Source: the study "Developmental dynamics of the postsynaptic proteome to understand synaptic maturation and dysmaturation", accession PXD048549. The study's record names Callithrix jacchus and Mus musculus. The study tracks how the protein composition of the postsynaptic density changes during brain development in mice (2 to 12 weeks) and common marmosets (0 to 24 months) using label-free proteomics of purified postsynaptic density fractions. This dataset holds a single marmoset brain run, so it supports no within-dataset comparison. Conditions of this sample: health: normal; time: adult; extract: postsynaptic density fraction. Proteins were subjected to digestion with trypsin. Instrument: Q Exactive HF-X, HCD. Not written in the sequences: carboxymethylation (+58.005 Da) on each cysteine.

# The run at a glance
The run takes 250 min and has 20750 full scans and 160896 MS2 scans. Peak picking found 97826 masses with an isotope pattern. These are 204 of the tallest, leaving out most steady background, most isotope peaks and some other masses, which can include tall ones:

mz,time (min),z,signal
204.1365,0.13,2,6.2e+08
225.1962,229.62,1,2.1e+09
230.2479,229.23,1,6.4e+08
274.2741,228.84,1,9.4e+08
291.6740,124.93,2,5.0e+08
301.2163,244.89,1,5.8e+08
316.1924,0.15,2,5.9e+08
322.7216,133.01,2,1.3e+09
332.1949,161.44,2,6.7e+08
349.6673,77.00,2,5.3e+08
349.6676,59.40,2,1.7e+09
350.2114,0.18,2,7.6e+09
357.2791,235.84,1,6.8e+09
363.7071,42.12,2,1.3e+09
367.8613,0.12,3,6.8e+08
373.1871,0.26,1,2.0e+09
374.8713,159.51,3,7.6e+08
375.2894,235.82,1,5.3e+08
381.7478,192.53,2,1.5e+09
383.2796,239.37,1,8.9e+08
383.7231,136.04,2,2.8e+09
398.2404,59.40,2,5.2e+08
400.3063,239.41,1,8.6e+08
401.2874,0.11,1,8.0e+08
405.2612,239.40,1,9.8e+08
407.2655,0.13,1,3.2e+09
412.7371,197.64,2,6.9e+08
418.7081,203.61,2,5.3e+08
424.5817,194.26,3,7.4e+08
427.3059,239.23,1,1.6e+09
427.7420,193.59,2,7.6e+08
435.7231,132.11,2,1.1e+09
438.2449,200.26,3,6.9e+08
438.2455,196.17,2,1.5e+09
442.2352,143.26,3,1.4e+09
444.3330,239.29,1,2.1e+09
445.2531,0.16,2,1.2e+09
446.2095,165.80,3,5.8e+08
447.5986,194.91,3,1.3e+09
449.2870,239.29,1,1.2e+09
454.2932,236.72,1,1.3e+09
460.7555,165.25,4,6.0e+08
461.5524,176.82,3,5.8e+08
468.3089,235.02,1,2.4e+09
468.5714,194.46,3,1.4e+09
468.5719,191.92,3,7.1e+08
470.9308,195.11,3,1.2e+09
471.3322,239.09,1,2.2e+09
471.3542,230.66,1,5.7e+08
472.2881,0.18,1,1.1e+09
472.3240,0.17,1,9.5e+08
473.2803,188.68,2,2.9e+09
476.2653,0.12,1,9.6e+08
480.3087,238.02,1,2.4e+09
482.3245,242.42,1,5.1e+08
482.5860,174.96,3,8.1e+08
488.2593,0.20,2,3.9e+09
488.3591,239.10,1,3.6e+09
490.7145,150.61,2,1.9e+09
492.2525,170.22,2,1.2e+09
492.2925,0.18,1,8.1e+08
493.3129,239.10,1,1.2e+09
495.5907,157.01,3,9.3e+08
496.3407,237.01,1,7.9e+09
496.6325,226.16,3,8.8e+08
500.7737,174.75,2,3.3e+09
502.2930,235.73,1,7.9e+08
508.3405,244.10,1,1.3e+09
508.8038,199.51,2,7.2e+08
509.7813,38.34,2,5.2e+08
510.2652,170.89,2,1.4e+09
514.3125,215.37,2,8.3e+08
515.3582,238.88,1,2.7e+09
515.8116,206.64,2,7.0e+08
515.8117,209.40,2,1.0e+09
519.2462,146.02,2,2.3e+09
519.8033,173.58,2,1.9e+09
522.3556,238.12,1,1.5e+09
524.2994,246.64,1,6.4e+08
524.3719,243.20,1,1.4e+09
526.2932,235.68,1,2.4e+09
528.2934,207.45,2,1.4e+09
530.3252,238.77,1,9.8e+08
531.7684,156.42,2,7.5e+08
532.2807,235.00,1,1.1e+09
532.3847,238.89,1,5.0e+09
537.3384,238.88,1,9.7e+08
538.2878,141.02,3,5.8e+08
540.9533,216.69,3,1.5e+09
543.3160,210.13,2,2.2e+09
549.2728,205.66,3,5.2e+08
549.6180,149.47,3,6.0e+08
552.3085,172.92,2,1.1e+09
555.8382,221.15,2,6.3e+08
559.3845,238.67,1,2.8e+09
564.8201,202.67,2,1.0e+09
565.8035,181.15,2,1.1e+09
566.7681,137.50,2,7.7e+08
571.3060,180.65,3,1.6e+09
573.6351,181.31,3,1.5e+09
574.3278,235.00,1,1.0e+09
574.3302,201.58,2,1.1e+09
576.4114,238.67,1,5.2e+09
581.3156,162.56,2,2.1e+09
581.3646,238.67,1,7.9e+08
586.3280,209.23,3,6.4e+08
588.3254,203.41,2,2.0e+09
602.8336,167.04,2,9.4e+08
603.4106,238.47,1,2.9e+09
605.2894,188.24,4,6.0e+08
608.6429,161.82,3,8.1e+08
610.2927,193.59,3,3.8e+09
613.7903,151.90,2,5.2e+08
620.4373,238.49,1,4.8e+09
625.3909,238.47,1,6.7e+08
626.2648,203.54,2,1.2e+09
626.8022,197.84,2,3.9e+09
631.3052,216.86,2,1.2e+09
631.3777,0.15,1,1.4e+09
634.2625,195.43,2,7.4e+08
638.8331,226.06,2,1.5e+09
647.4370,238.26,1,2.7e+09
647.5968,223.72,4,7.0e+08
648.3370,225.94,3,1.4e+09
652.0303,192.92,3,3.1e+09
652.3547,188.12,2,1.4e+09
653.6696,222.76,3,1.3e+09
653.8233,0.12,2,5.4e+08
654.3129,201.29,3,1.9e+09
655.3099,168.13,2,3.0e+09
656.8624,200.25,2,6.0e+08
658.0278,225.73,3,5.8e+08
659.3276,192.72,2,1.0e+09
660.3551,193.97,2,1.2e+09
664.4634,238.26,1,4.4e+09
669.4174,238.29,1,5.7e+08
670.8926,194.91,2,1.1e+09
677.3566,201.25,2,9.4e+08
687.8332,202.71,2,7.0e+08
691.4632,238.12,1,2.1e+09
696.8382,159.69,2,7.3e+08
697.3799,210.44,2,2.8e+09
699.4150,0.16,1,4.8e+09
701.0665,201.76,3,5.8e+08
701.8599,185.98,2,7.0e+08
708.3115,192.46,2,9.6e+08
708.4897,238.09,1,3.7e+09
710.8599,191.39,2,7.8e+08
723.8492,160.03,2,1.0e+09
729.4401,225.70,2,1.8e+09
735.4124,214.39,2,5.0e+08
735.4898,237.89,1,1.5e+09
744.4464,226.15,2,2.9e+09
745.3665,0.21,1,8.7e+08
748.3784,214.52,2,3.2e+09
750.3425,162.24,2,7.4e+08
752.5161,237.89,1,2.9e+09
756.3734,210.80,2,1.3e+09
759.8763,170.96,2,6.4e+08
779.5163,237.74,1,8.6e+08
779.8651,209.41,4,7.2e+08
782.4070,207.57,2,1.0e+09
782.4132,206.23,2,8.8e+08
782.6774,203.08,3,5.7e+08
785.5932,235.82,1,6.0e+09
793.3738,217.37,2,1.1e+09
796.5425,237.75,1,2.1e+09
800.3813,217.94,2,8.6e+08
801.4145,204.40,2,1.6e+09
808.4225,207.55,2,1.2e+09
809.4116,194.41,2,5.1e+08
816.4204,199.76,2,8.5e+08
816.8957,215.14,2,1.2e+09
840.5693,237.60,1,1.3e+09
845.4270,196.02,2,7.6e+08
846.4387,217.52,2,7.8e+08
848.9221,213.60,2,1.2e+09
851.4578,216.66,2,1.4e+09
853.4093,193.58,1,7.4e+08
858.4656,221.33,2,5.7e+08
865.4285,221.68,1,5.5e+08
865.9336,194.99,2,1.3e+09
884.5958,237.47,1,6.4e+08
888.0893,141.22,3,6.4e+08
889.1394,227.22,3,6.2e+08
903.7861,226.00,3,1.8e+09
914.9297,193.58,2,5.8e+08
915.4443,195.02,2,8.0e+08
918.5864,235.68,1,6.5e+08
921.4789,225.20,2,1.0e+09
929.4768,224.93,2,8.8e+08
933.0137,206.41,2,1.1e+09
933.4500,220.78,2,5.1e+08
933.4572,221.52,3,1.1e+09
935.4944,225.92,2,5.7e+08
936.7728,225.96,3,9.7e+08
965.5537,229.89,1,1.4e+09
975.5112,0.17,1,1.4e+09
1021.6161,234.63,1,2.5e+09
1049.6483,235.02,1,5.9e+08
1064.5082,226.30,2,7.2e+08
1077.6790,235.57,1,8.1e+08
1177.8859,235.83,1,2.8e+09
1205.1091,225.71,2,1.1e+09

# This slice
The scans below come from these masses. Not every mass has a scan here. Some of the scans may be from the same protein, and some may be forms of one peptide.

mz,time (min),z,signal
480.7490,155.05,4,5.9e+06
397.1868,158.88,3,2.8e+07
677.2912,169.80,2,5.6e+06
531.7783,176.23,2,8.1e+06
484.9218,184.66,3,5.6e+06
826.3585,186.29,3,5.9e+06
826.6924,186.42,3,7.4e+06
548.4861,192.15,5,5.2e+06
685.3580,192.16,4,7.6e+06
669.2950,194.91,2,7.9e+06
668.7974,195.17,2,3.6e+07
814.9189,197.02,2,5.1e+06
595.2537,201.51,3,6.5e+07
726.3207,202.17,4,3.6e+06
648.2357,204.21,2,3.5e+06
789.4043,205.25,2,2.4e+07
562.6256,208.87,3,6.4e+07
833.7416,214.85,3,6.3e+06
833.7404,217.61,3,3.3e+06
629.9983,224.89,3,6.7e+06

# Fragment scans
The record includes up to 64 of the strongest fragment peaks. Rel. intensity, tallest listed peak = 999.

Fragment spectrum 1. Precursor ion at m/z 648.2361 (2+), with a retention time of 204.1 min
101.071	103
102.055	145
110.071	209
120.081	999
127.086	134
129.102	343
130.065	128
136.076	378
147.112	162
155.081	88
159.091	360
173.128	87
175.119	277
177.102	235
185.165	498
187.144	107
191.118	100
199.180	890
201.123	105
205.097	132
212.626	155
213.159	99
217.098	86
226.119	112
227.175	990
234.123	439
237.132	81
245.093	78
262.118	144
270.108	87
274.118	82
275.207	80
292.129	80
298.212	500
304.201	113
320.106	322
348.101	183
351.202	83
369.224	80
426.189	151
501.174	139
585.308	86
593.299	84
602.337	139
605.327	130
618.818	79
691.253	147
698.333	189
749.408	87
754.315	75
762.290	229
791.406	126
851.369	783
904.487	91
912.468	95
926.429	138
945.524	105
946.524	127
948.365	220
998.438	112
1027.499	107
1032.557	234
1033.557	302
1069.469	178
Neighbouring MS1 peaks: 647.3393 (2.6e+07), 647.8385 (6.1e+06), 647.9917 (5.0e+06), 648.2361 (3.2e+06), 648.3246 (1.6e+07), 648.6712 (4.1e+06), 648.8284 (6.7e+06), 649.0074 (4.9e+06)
Call: CWWACCPPR (0.90)
Source protein: Adhesion G protein-coupled receptor A1 (ADGRA1, A0A8I3W069)
Fragment matches:
159.09,imm(W)
175.12,y1+
320.11,a2+
348.10,b2+
369.22,y3+
691.25,y5+
762.29,y6+
948.37,y7+

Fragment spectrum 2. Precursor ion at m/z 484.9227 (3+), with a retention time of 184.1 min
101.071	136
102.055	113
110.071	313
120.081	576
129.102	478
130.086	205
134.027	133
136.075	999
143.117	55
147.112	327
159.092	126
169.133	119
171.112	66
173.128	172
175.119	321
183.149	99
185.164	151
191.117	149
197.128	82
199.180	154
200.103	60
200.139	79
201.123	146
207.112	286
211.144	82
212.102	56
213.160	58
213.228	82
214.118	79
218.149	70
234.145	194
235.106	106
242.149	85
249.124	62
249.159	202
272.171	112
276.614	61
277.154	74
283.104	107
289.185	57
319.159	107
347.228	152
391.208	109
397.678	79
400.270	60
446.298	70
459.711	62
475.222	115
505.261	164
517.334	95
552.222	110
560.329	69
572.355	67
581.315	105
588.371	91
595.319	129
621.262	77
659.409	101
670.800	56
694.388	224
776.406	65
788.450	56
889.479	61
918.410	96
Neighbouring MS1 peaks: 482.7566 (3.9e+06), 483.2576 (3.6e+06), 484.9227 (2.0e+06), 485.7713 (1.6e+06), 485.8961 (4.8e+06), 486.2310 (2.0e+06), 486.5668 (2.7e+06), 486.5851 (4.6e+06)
Call: PVGHCLEAAAVLSK (0.99)
Source protein: Pyruvate dehydrogenase E1 component subunit beta (PDHB, U3DWK4)
Fragment matches:
102.06,imm(E)
110.07,imm(H)
129.10,y1-H2O+
130.09,y1-NH3+
147.11,y1+
169.13,a2+
197.13,b2+
214.12,AAA internal
234.15,y2+
242.15,AAV internal
276.61,b5++
347.23,y3+
391.21,b4+
397.68,b7++
446.30,y4+
459.71,b9-H2O++
517.33,y5+
552.22,b5+
588.37,y6+
659.41,y7+
788.45,y8+
918.41,b9-H2O+

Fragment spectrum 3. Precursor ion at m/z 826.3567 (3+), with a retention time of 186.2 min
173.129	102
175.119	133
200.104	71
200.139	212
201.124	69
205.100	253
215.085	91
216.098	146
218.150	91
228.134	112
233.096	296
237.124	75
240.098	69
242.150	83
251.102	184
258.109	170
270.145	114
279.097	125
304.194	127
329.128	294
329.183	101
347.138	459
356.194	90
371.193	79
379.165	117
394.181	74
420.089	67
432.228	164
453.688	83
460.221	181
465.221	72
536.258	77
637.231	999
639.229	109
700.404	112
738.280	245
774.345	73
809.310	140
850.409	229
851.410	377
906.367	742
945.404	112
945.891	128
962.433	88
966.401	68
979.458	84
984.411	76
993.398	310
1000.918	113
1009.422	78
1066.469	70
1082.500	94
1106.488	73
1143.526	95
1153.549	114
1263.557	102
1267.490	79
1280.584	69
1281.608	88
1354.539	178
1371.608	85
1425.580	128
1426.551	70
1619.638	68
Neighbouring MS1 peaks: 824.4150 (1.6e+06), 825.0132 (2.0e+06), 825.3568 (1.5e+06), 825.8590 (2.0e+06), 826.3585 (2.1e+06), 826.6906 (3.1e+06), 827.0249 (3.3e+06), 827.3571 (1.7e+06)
Call: MTNLQAAQGHASCLSPATPCCAK (0.99)
Source protein: Adhesion G protein-coupled receptor A1 (ADGRA1, A0A8I3W069)
Fragment matches:
200.10,QA internal
200.14,y2-H2O+
201.12,y2-NH3+
205.10,a2+
215.09,b2-H2O+
216.10,TN internal
218.15,y2+
228.13,NL internal
233.10,b2+
242.15,LQ internal
270.15,PAT internal
329.13,b3-H2O+
329.18,TNL internal
347.14,b3+
356.19,NLQ internal
379.17,y3+
394.18,AQGH internal
420.09,PCC internal
432.23,a4+
453.69,y8++
460.22,b4+
637.23,y5+
738.28,y6+
809.31,y7+
906.37,y8+
945.40,y18++
993.40,y9+
1000.92,y19-NH3++
1009.42,y19++
1106.49,y10+
1267.49,y11+
1354.54,y12+
1425.58,y13+
1619.64,y15+
Probable co-eluting peptide: ADALQAGASQFESSAAK [z=2] - b3+ 258.11, b4+ 371.19, y12+ 1153.55, y13+ 1281.61

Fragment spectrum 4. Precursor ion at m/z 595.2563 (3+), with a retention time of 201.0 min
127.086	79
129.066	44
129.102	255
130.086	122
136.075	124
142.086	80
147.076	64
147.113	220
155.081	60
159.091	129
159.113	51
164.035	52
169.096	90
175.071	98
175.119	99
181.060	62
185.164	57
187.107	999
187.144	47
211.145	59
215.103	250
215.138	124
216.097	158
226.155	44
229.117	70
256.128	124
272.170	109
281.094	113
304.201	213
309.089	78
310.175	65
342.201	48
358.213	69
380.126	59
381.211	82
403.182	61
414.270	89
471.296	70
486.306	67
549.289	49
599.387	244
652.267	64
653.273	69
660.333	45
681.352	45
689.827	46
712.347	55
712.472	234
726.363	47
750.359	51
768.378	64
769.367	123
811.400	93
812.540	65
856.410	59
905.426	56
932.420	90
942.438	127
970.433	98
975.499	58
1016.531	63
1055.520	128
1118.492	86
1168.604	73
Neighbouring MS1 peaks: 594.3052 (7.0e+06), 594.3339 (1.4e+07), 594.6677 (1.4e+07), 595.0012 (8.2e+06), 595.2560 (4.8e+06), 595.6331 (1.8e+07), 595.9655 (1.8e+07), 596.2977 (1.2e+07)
Call: SQCFAAWYGHCPGLK (0.99)
Source protein: Pyruvate dehydrogenase E1 component subunit beta (PDHB, U3DWK4)
Fragment matches:
129.10,y1-H2O+
130.09,y1-NH3+
136.08,imm(Y)
147.11,y1+
159.09,imm(W)
159.11,y3++
216.10,b2+
414.27,y4+
712.35,y6+
769.37,y7+
932.42,y8+
1118.49,y9+

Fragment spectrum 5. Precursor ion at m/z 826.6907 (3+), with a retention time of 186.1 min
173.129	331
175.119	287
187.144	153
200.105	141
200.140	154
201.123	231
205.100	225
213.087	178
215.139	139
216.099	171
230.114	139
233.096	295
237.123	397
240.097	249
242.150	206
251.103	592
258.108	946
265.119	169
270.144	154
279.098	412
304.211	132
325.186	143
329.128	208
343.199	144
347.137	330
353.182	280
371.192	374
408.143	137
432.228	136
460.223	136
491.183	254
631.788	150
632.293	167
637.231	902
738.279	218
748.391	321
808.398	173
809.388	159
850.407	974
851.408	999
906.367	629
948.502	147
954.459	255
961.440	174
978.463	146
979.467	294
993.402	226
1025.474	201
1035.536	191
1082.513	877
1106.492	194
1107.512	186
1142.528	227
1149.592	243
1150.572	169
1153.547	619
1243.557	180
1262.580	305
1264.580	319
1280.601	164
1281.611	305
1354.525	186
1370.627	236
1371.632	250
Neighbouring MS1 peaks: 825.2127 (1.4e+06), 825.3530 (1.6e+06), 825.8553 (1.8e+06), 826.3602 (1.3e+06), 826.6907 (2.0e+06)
Call: MTNLQAAQGHASCLSPATPCCAK via the M+1 peak (0.90)
Source protein: Adhesion G protein-coupled receptor A1 (ADGRA1, A0A8I3W069)
Fragment matches:
200.14,y2-H2O+
201.12,y2-NH3+
205.10,a2+
233.10,b2+
270.14,PAT internal
329.13,b3-H2O+
347.14,b3+
432.23,a4+
460.22,b4+
637.23,y5+
738.28,y6+
906.37,y8+
993.40,y9+
1106.49,y10+
1354.53,y12+

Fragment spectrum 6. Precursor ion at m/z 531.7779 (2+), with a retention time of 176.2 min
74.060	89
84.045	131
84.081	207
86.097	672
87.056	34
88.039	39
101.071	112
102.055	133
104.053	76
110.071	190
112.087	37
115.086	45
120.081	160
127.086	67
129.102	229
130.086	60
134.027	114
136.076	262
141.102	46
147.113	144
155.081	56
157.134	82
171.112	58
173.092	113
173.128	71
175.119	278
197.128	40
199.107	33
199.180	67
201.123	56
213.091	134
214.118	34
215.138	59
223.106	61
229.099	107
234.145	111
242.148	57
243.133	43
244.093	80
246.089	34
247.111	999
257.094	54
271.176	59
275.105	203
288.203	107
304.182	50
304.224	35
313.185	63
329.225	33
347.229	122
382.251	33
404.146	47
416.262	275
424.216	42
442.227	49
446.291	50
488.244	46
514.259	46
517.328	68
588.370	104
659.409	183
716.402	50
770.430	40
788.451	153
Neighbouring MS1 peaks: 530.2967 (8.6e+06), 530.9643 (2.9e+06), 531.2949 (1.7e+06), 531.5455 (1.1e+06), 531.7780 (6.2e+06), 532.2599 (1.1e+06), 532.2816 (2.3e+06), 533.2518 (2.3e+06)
Relative to scan 2, this peptide measures about 390.21 Da lighter. Shared peaks include that scan's y1+, y2+, y3+, y4+, y5+, y6+, y7+ and y8+.
Call: CLEAAAVLSK (0.99)
Source protein: Pyruvate dehydrogenase E1 component subunit beta (PDHB, U3DWK4)
Fragment matches:
84.05,imm(E-H2O)
84.08,imm(K-NH3)
86.10,imm(L/I)
102.06,imm(E)
129.10,y1-H2O+
130.09,y1-NH3+
134.03,a1+
147.11,y1+
171.11,AV internal
173.13,LS-CO internal
201.12,LS internal
214.12,AAA internal
215.14,LE-CO internal
234.15,y2+
242.15,AAV internal
243.13,LE internal
247.11,a2+
257.09,b2-H2O+
275.11,b2+
313.19,AAAV internal
347.23,y3+
404.15,b3+
446.29,y4+
517.33,y5+
588.37,y6+
659.41,y7+
770.43,y8-H2O+
788.45,y8+

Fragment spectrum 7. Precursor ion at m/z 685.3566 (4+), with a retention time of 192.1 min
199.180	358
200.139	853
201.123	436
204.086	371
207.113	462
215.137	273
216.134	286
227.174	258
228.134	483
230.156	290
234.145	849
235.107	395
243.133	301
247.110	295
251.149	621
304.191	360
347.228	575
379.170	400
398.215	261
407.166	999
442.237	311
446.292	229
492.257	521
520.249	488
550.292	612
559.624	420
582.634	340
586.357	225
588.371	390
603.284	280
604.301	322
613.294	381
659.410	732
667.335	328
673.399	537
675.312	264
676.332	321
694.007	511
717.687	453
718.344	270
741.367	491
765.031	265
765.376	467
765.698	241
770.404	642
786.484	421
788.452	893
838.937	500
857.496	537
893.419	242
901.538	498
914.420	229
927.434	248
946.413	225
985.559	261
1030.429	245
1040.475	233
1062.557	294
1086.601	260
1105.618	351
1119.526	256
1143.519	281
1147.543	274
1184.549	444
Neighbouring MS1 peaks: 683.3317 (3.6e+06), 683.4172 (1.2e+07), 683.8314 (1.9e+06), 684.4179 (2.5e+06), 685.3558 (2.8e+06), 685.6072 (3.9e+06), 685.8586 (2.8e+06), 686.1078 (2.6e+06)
Against scan 2, this peptide measures about 1285.65 Da heavier. Recurring here: scan 2's y2+, y3+, y4+, y6+, y7+ and y8+.
Call: [Gln->pyro-Glu]-QGTHITVVSHSRPVGHCLEAAAVLSK (0.90)
Source protein: Pyruvate dehydrogenase E1 component subunit beta (PDHB, U3DWK4)
Fragment matches:
201.12,TV internal
204.09,b4++
215.14,y4-NH3++
216.13,y2-H2O+
234.15,y2+
243.13,LE internal
251.15,HI internal
347.23,y3+
379.17,a4+
407.17,b4+
446.29,y4+
492.26,a5+
520.25,b5+
559.62,b16+++
588.37,y6+
603.28,b6-H2O+
613.29,b17+++
659.41,y7+
694.01,b19+++
717.69,b20+++
741.37,b21+++
765.03,b22+++
770.40,b15++
788.45,y8+
838.94,b16++
901.54,y9+
1062.56,y10+

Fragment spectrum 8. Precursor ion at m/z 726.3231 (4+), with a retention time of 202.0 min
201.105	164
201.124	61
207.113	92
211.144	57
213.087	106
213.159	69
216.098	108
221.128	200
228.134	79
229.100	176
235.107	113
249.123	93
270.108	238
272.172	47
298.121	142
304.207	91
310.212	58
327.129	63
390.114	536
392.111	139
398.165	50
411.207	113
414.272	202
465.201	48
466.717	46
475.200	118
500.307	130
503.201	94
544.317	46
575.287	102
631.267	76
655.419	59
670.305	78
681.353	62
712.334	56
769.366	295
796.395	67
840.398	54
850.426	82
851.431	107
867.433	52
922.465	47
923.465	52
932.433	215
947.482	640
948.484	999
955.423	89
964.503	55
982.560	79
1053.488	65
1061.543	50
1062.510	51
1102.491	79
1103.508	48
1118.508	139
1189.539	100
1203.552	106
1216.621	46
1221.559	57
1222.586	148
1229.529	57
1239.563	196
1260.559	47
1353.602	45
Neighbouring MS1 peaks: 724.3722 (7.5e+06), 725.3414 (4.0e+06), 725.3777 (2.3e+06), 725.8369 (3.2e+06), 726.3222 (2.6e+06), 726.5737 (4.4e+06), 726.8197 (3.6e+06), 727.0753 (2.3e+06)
Against scan 4, the neutral mass is about 1118.52 Da heavier. Shared peaks include that scan's y4+, y7+, y8+ and y9+.
Call: GPN[Deamidated]GASAGVAAQHSQCFAAWYGHCPGLK (0.85)
Source protein: Pyruvate dehydrogenase E1 component subunit beta (PDHB, U3DWK4)
Fragment matches:
216.10,GAS internal
228.13,AGV internal
270.11,b3+
327.13,b4+
398.17,b5+
414.27,y4+
466.72,y8++
575.29,y5+
712.33,b9+
769.37,y7+
932.43,y8+
1102.49,b13-NH3+
1118.51,y9+
1189.54,y10+
1260.56,y11+

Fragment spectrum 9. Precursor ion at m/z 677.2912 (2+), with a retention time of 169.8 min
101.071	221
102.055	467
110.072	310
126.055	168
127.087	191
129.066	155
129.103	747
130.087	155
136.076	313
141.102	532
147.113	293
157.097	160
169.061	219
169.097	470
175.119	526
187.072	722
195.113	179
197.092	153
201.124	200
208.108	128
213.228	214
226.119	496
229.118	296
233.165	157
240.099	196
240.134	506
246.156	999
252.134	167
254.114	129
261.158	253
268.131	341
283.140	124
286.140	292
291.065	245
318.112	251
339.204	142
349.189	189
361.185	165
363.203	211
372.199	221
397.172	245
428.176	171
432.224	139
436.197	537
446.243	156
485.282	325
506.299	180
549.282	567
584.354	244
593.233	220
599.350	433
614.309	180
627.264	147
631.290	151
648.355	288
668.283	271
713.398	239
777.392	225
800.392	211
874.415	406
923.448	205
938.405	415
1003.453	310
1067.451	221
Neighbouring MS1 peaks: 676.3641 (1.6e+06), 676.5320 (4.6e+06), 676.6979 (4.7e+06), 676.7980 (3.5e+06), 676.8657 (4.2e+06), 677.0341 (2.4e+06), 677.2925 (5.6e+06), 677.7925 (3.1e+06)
Call: EGVECEVINM[Oxidation]R via the M+1 peak (0.90)
Source protein: Pyruvate dehydrogenase E1 component subunit beta (PDHB, U3DWK4)
Fragment matches:
102.06,a1+
169.06,b2-H2O+
175.12,y1+
187.07,b2+
268.13,b3-H2O+
286.14,b3+
372.20,y3-CH4SO+
397.17,b4-H2O+
436.20,y3+
485.28,y4-CH4SO+
549.28,y4+
584.35,y5-CH4SO+
648.36,y5+
668.28,parent-NH3++
713.40,y6-CH4SO+
777.39,y6+
874.42,y7-CH4SO+
938.41,y7+
1003.45,y8-CH4SO+
1067.45,y8+

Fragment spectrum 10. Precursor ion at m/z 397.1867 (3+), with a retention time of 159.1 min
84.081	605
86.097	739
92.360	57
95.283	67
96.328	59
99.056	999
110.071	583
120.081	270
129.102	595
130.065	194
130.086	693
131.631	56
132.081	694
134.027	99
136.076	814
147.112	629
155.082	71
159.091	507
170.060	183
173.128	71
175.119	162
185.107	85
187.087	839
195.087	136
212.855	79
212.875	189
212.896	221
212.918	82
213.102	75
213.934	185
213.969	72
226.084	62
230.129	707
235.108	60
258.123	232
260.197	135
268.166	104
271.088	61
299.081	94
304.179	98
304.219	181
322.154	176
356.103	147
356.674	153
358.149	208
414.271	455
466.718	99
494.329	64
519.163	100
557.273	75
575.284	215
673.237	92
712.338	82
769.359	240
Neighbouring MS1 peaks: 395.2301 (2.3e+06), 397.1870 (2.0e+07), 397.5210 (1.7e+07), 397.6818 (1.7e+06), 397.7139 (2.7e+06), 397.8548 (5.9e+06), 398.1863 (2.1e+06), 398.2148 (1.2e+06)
Compared with scan 4, the neutral mass is about 594.21 Da lighter. The peaks in common include scan 4's y1+, y4+, y6+ and y7+.
Call: AWYGHCPGLK (0.99)
Source protein: Pyruvate dehydrogenase E1 component subunit beta (PDHB, U3DWK4)
Fragment matches:
84.08,imm(K-NH3)
86.10,imm(L/I)
110.07,imm(H)
129.10,y1-H2O+
130.09,y1-NH3+
136.08,imm(Y)
147.11,y1+
155.08,PG internal
159.09,imm(W)
195.09,GH internal
230.13,a2+
258.12,b2+
260.20,y2+
268.17,PGL internal
299.08,HC internal
356.10,GHC internal
356.67,y6++
358.15,YGH internal
414.27,y4+
466.72,y8++
519.16,YGHC internal
575.28,y5+
712.34,y6+
769.36,y7+

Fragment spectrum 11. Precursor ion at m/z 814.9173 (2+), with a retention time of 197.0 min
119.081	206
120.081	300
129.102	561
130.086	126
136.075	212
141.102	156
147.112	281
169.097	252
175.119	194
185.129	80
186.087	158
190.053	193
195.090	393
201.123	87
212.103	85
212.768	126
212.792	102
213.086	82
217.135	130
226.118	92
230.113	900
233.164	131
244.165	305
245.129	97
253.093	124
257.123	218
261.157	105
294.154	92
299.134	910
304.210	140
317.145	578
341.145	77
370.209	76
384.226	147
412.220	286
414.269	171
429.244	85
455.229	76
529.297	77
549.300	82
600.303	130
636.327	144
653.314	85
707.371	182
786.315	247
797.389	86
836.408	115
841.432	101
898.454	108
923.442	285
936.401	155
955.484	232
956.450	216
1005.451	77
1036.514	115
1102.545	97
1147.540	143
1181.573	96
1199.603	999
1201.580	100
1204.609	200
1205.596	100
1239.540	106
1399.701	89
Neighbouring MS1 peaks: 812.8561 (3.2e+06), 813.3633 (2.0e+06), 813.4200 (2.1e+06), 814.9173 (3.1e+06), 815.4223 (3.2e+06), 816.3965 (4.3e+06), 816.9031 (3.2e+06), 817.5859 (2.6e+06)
Call: TQSLPFGGPSQN[Deamidated]GLPK (0.99)
Source protein: Adhesion G protein-coupled receptor A1 (ADGRA1, A0A8I3W069)
Fragment matches:
120.08,imm(F)
129.10,y1-H2O+
130.09,y1-NH3+
147.11,y1+
201.12,SL internal
212.10,b2-H2O+
213.09,b2-NH3+
217.14,PF-CO internal
230.11,b2+
244.17,y2+
245.13,PF internal
299.13,b3-H2O+
317.15,b3+
412.22,b4-H2O+
414.27,y4+
529.30,y5+
600.30,y12++
841.43,y8+
898.45,y9+
955.48,y10+
1102.55,y11+
1199.60,y12+

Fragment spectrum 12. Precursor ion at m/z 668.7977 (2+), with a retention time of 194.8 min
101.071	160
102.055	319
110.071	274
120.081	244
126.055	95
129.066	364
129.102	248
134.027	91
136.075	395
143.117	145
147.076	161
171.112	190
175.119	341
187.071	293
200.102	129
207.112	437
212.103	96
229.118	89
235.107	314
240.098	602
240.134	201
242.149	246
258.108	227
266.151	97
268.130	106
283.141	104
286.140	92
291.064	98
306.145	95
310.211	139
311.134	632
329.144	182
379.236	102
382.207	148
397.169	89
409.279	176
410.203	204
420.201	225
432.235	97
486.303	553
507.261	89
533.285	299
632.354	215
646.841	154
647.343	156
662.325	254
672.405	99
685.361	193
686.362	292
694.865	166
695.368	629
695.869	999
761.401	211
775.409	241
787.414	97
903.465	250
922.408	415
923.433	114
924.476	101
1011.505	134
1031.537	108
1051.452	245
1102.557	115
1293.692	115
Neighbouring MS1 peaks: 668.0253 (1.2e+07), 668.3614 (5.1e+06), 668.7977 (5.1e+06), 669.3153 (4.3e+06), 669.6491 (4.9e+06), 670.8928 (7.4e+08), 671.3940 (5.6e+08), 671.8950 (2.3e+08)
Call: EGVECEVINMR (0.99)
Source protein: Pyruvate dehydrogenase E1 component subunit beta (PDHB, U3DWK4)
Fragment matches:
102.06,a1+
175.12,y1+
187.07,b2+
268.13,b3-H2O+
286.14,b3+
397.17,b4-H2O+
420.20,y3+
533.29,y4+
632.35,y5+
761.40,y6+
922.41,y7+
1051.45,y8+
Probable co-eluting peptide: AYAQQLTEWAR [z=2] - b2+ 235.11, b3+ 306.15, y3+ 432.24, y5+ 662.33, y6+ 775.41, y7+ 903.47, y9+ 1102.56

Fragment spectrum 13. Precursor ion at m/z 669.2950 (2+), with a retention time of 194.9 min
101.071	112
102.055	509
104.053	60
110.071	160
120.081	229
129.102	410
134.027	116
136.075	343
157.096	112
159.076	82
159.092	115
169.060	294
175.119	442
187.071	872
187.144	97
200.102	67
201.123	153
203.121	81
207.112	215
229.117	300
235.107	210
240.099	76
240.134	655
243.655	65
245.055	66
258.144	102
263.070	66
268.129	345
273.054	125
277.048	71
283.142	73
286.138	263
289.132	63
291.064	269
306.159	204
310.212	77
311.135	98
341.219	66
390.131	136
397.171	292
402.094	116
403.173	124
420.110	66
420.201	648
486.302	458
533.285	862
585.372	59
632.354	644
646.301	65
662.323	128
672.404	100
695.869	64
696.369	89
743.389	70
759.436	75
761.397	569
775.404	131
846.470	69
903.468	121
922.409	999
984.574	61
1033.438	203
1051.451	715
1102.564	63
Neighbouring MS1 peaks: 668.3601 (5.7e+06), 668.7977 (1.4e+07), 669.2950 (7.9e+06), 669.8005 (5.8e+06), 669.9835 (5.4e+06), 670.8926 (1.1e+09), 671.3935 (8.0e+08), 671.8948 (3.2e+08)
Call: EGVECEVINMR via the M+1 peak (0.99)
Source protein: Pyruvate dehydrogenase E1 component subunit beta (PDHB, U3DWK4)
Fragment matches:
102.06,a1+
104.05,imm(M)
129.10,GV-CO internal
157.10,GV internal
159.08,a2+
169.06,b2-H2O+
175.12,y1+
187.07,b2+
201.12,VE-CO internal
229.12,VE internal
258.14,a3+
263.07,EC-CO internal
268.13,b3-H2O+
273.05,EC-H2O internal
286.14,b3+
289.13,y2-NH3+
291.06,EC internal
306.16,y2+
390.13,VEC internal
397.17,b4-H2O+
403.17,y3-NH3+
420.20,y3+
533.29,y4+
632.35,y5+
743.39,y6-H2O+
761.40,y6+
922.41,y7+
1033.44,y8-H2O+
1051.45,y8+

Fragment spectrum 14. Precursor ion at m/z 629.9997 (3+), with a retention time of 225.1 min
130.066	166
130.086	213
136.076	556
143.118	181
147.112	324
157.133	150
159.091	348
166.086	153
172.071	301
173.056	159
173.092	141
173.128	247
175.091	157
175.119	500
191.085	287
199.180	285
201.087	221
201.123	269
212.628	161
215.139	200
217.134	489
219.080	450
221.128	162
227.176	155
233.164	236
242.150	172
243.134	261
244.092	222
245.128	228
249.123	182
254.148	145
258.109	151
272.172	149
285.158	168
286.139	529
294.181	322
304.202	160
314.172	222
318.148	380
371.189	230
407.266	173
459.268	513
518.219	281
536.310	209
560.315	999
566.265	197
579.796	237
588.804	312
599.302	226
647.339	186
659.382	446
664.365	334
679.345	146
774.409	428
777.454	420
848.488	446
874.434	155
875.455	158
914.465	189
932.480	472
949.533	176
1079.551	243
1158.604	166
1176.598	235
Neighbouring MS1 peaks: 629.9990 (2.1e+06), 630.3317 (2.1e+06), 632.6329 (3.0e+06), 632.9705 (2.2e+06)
Call: GDLLEALPFGTDVTGNIR (0.99)
Source protein: Adhesion G protein-coupled receptor A1 (ADGRA1, A0A8I3W069)
Fragment matches:
173.06,b2+
175.12,y1+
285.16,GNI internal
286.14,b3+
314.17,LEA internal
459.27,y4+
560.32,y5+
579.80,y11-H2O++
588.80,y11++
599.30,b6+
659.38,y6+
774.41,y7+
875.46,y8+
914.47,y9-H2O+
932.48,y9+
1079.55,y10+
1176.60,y11+

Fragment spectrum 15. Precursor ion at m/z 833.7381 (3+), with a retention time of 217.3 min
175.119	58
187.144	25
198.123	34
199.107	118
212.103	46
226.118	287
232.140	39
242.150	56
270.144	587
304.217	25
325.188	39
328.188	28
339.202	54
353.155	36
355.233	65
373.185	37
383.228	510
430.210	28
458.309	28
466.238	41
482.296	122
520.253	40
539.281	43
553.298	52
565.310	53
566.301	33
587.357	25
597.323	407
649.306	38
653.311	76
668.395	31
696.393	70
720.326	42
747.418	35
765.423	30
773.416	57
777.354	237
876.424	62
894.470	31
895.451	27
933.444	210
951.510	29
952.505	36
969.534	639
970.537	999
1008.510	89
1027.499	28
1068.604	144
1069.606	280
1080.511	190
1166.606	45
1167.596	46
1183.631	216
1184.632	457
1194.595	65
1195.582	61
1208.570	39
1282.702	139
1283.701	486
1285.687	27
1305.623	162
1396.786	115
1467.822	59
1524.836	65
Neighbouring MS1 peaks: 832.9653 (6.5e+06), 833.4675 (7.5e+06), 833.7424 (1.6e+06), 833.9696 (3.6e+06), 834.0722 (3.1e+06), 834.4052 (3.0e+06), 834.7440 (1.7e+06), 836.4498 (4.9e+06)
Call: TNHLVTVEGGWPQFGVGAEICAR (0.99)
Source protein: Pyruvate dehydrogenase E1 component subunit beta (PDHB, U3DWK4)
Fragment matches:
175.12,y1+
353.16,b3+
466.24,b4+
520.25,y4+
565.31,b5+
653.31,y12++
720.33,y6+
747.42,b7-H2O+
765.42,b7+
777.35,y7+
876.42,y8+
894.47,b8+
933.44,y9+
1008.51,b10+
1080.51,y10+
1194.60,b11+
1208.57,y11+
1305.62,y12+

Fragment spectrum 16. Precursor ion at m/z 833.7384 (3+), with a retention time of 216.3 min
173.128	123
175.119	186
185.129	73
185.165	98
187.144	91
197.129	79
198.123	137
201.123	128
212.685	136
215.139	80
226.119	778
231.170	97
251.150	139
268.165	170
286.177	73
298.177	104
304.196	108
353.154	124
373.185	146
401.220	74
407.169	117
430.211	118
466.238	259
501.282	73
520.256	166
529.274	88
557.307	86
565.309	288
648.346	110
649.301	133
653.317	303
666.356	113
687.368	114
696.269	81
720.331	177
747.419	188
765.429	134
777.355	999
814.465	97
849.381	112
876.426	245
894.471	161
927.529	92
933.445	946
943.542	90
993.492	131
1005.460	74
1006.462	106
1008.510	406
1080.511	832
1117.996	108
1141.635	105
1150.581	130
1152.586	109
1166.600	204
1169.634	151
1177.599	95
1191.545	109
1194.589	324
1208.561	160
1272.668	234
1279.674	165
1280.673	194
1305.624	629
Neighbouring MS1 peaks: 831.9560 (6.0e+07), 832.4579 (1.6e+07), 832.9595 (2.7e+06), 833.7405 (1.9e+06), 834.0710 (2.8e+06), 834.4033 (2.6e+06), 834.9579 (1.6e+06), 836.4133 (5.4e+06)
The same precursor as scan 15. Shared peaks include that scan's y6+, y7+, y8+, y9+, y10+, y11+, y12+ and y12++.
Call: TNHLVTVEGGWPQFGVGAEICAR (0.99)
Source protein: Pyruvate dehydrogenase E1 component subunit beta (PDHB, U3DWK4)
Fragment matches:
173.13,VT-CO internal
175.12,y1+
198.12,PQ-CO internal
201.12,VT internal
226.12,PQ internal
251.15,HL internal
353.15,b3+
373.19,PQF internal
407.17,y3+
430.21,PQFG internal
466.24,b4+
520.26,y4+
529.27,PQFGV internal
565.31,b5+
648.35,b6-H2O+
649.30,y5+
653.32,y12++
666.36,b6+
720.33,y6+
747.42,b7-H2O+
765.43,b7+
777.36,y7+
876.43,y8+
894.47,b8+
933.45,y9+
1008.51,b10+
1080.51,y10+
1166.60,a11+
1191.55,y11-NH3+
1194.59,b11+
1208.56,y11+
1305.62,y12+

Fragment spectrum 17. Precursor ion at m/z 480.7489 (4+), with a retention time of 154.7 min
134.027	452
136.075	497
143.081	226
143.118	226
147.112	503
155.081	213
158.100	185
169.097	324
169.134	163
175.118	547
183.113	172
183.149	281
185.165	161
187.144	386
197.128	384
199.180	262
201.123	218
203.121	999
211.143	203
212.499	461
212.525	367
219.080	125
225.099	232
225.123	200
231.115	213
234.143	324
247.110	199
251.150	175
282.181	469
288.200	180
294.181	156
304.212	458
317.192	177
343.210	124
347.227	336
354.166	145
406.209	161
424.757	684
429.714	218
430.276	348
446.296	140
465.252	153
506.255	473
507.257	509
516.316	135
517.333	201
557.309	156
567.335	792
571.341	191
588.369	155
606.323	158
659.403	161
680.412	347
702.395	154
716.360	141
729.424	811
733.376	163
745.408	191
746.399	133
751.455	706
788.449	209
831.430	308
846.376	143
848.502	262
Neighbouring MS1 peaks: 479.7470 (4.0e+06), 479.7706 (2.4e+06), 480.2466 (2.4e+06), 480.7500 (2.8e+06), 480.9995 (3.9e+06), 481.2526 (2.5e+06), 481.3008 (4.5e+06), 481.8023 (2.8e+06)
Against scan 2, the neutral mass is about 467.22 Da heavier. Shared peaks include scan 2's y1+, y2+, y3+, y4+, y5+, y6+, y7+ and y8+.
Call: SHSRPVGHCLEAAAVLSK (0.90)
Source protein: Pyruvate dehydrogenase E1 component subunit beta (PDHB, U3DWK4)
Fragment matches:
147.11,y1+
225.10,b2+
234.14,y2+
347.23,y3+
429.71,b8++
446.30,y4+
517.33,y5+
571.34,y6-NH3+
588.37,y6+
659.40,y7+
788.45,y8+

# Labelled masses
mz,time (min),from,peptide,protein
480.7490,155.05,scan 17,SHSRPVGHCLEAAAVLSK,PDHB
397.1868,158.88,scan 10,AWYGHCPGLK,PDHB
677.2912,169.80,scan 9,EGVECEVINM[Oxidation]R via the M+1 peak,PDHB
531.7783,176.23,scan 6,CLEAAAVLSK,PDHB
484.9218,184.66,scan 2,PVGHCLEAAAVLSK,PDHB
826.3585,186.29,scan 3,MTNLQAAQGHASCLSPATPCCAK,ADGRA1
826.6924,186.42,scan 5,MTNLQAAQGHASCLSPATPCCAK via the M+1 peak,ADGRA1
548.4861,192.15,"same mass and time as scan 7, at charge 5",[Gln->pyro-Glu]-QGTHITVVSHSRPVGHCLEAAAVLSK,PDHB
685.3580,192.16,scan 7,[Gln->pyro-Glu]-QGTHITVVSHSRPVGHCLEAAAVLSK,PDHB
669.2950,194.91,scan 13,EGVECEVINMR via the M+1 peak,PDHB
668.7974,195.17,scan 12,EGVECEVINMR,PDHB
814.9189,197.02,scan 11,TQSLPFGGPSQN[Deamidated]GLPK,ADGRA1
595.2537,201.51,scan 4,SQCFAAWYGHCPGLK,PDHB
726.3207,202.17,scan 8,GPN[Deamidated]GASAGVAAQHSQCFAAWYGHCPGLK,PDHB
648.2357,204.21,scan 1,CWWACCPPR,ADGRA1
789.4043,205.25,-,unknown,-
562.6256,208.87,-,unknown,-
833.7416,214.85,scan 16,TNHLVTVEGGWPQFGVGAEICAR,PDHB
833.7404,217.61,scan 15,TNHLVTVEGGWPQFGVGAEICAR,PDHB
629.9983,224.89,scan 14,GDLLEALPFGTDVTGNIR,ADGRA1

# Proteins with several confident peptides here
- Scans 1, 3, 5, 11 and 14: 4 peptides of Adhesion G protein-coupled receptor A1 (ADGRA1, A0A8I3W069). These scans cover residues 319-327, 367-389 and 513-546 of its 556 residues.
- Scans 2, 4, 6, 7, 8, 9, 10, 12, 13, 15, 16 and 17: 9 peptides of Pyruvate dehydrogenase E1 component subunit beta (PDHB, U3DWK4). These scans cover residues 146-173, 233-269 and 286-308 of its 359 residues.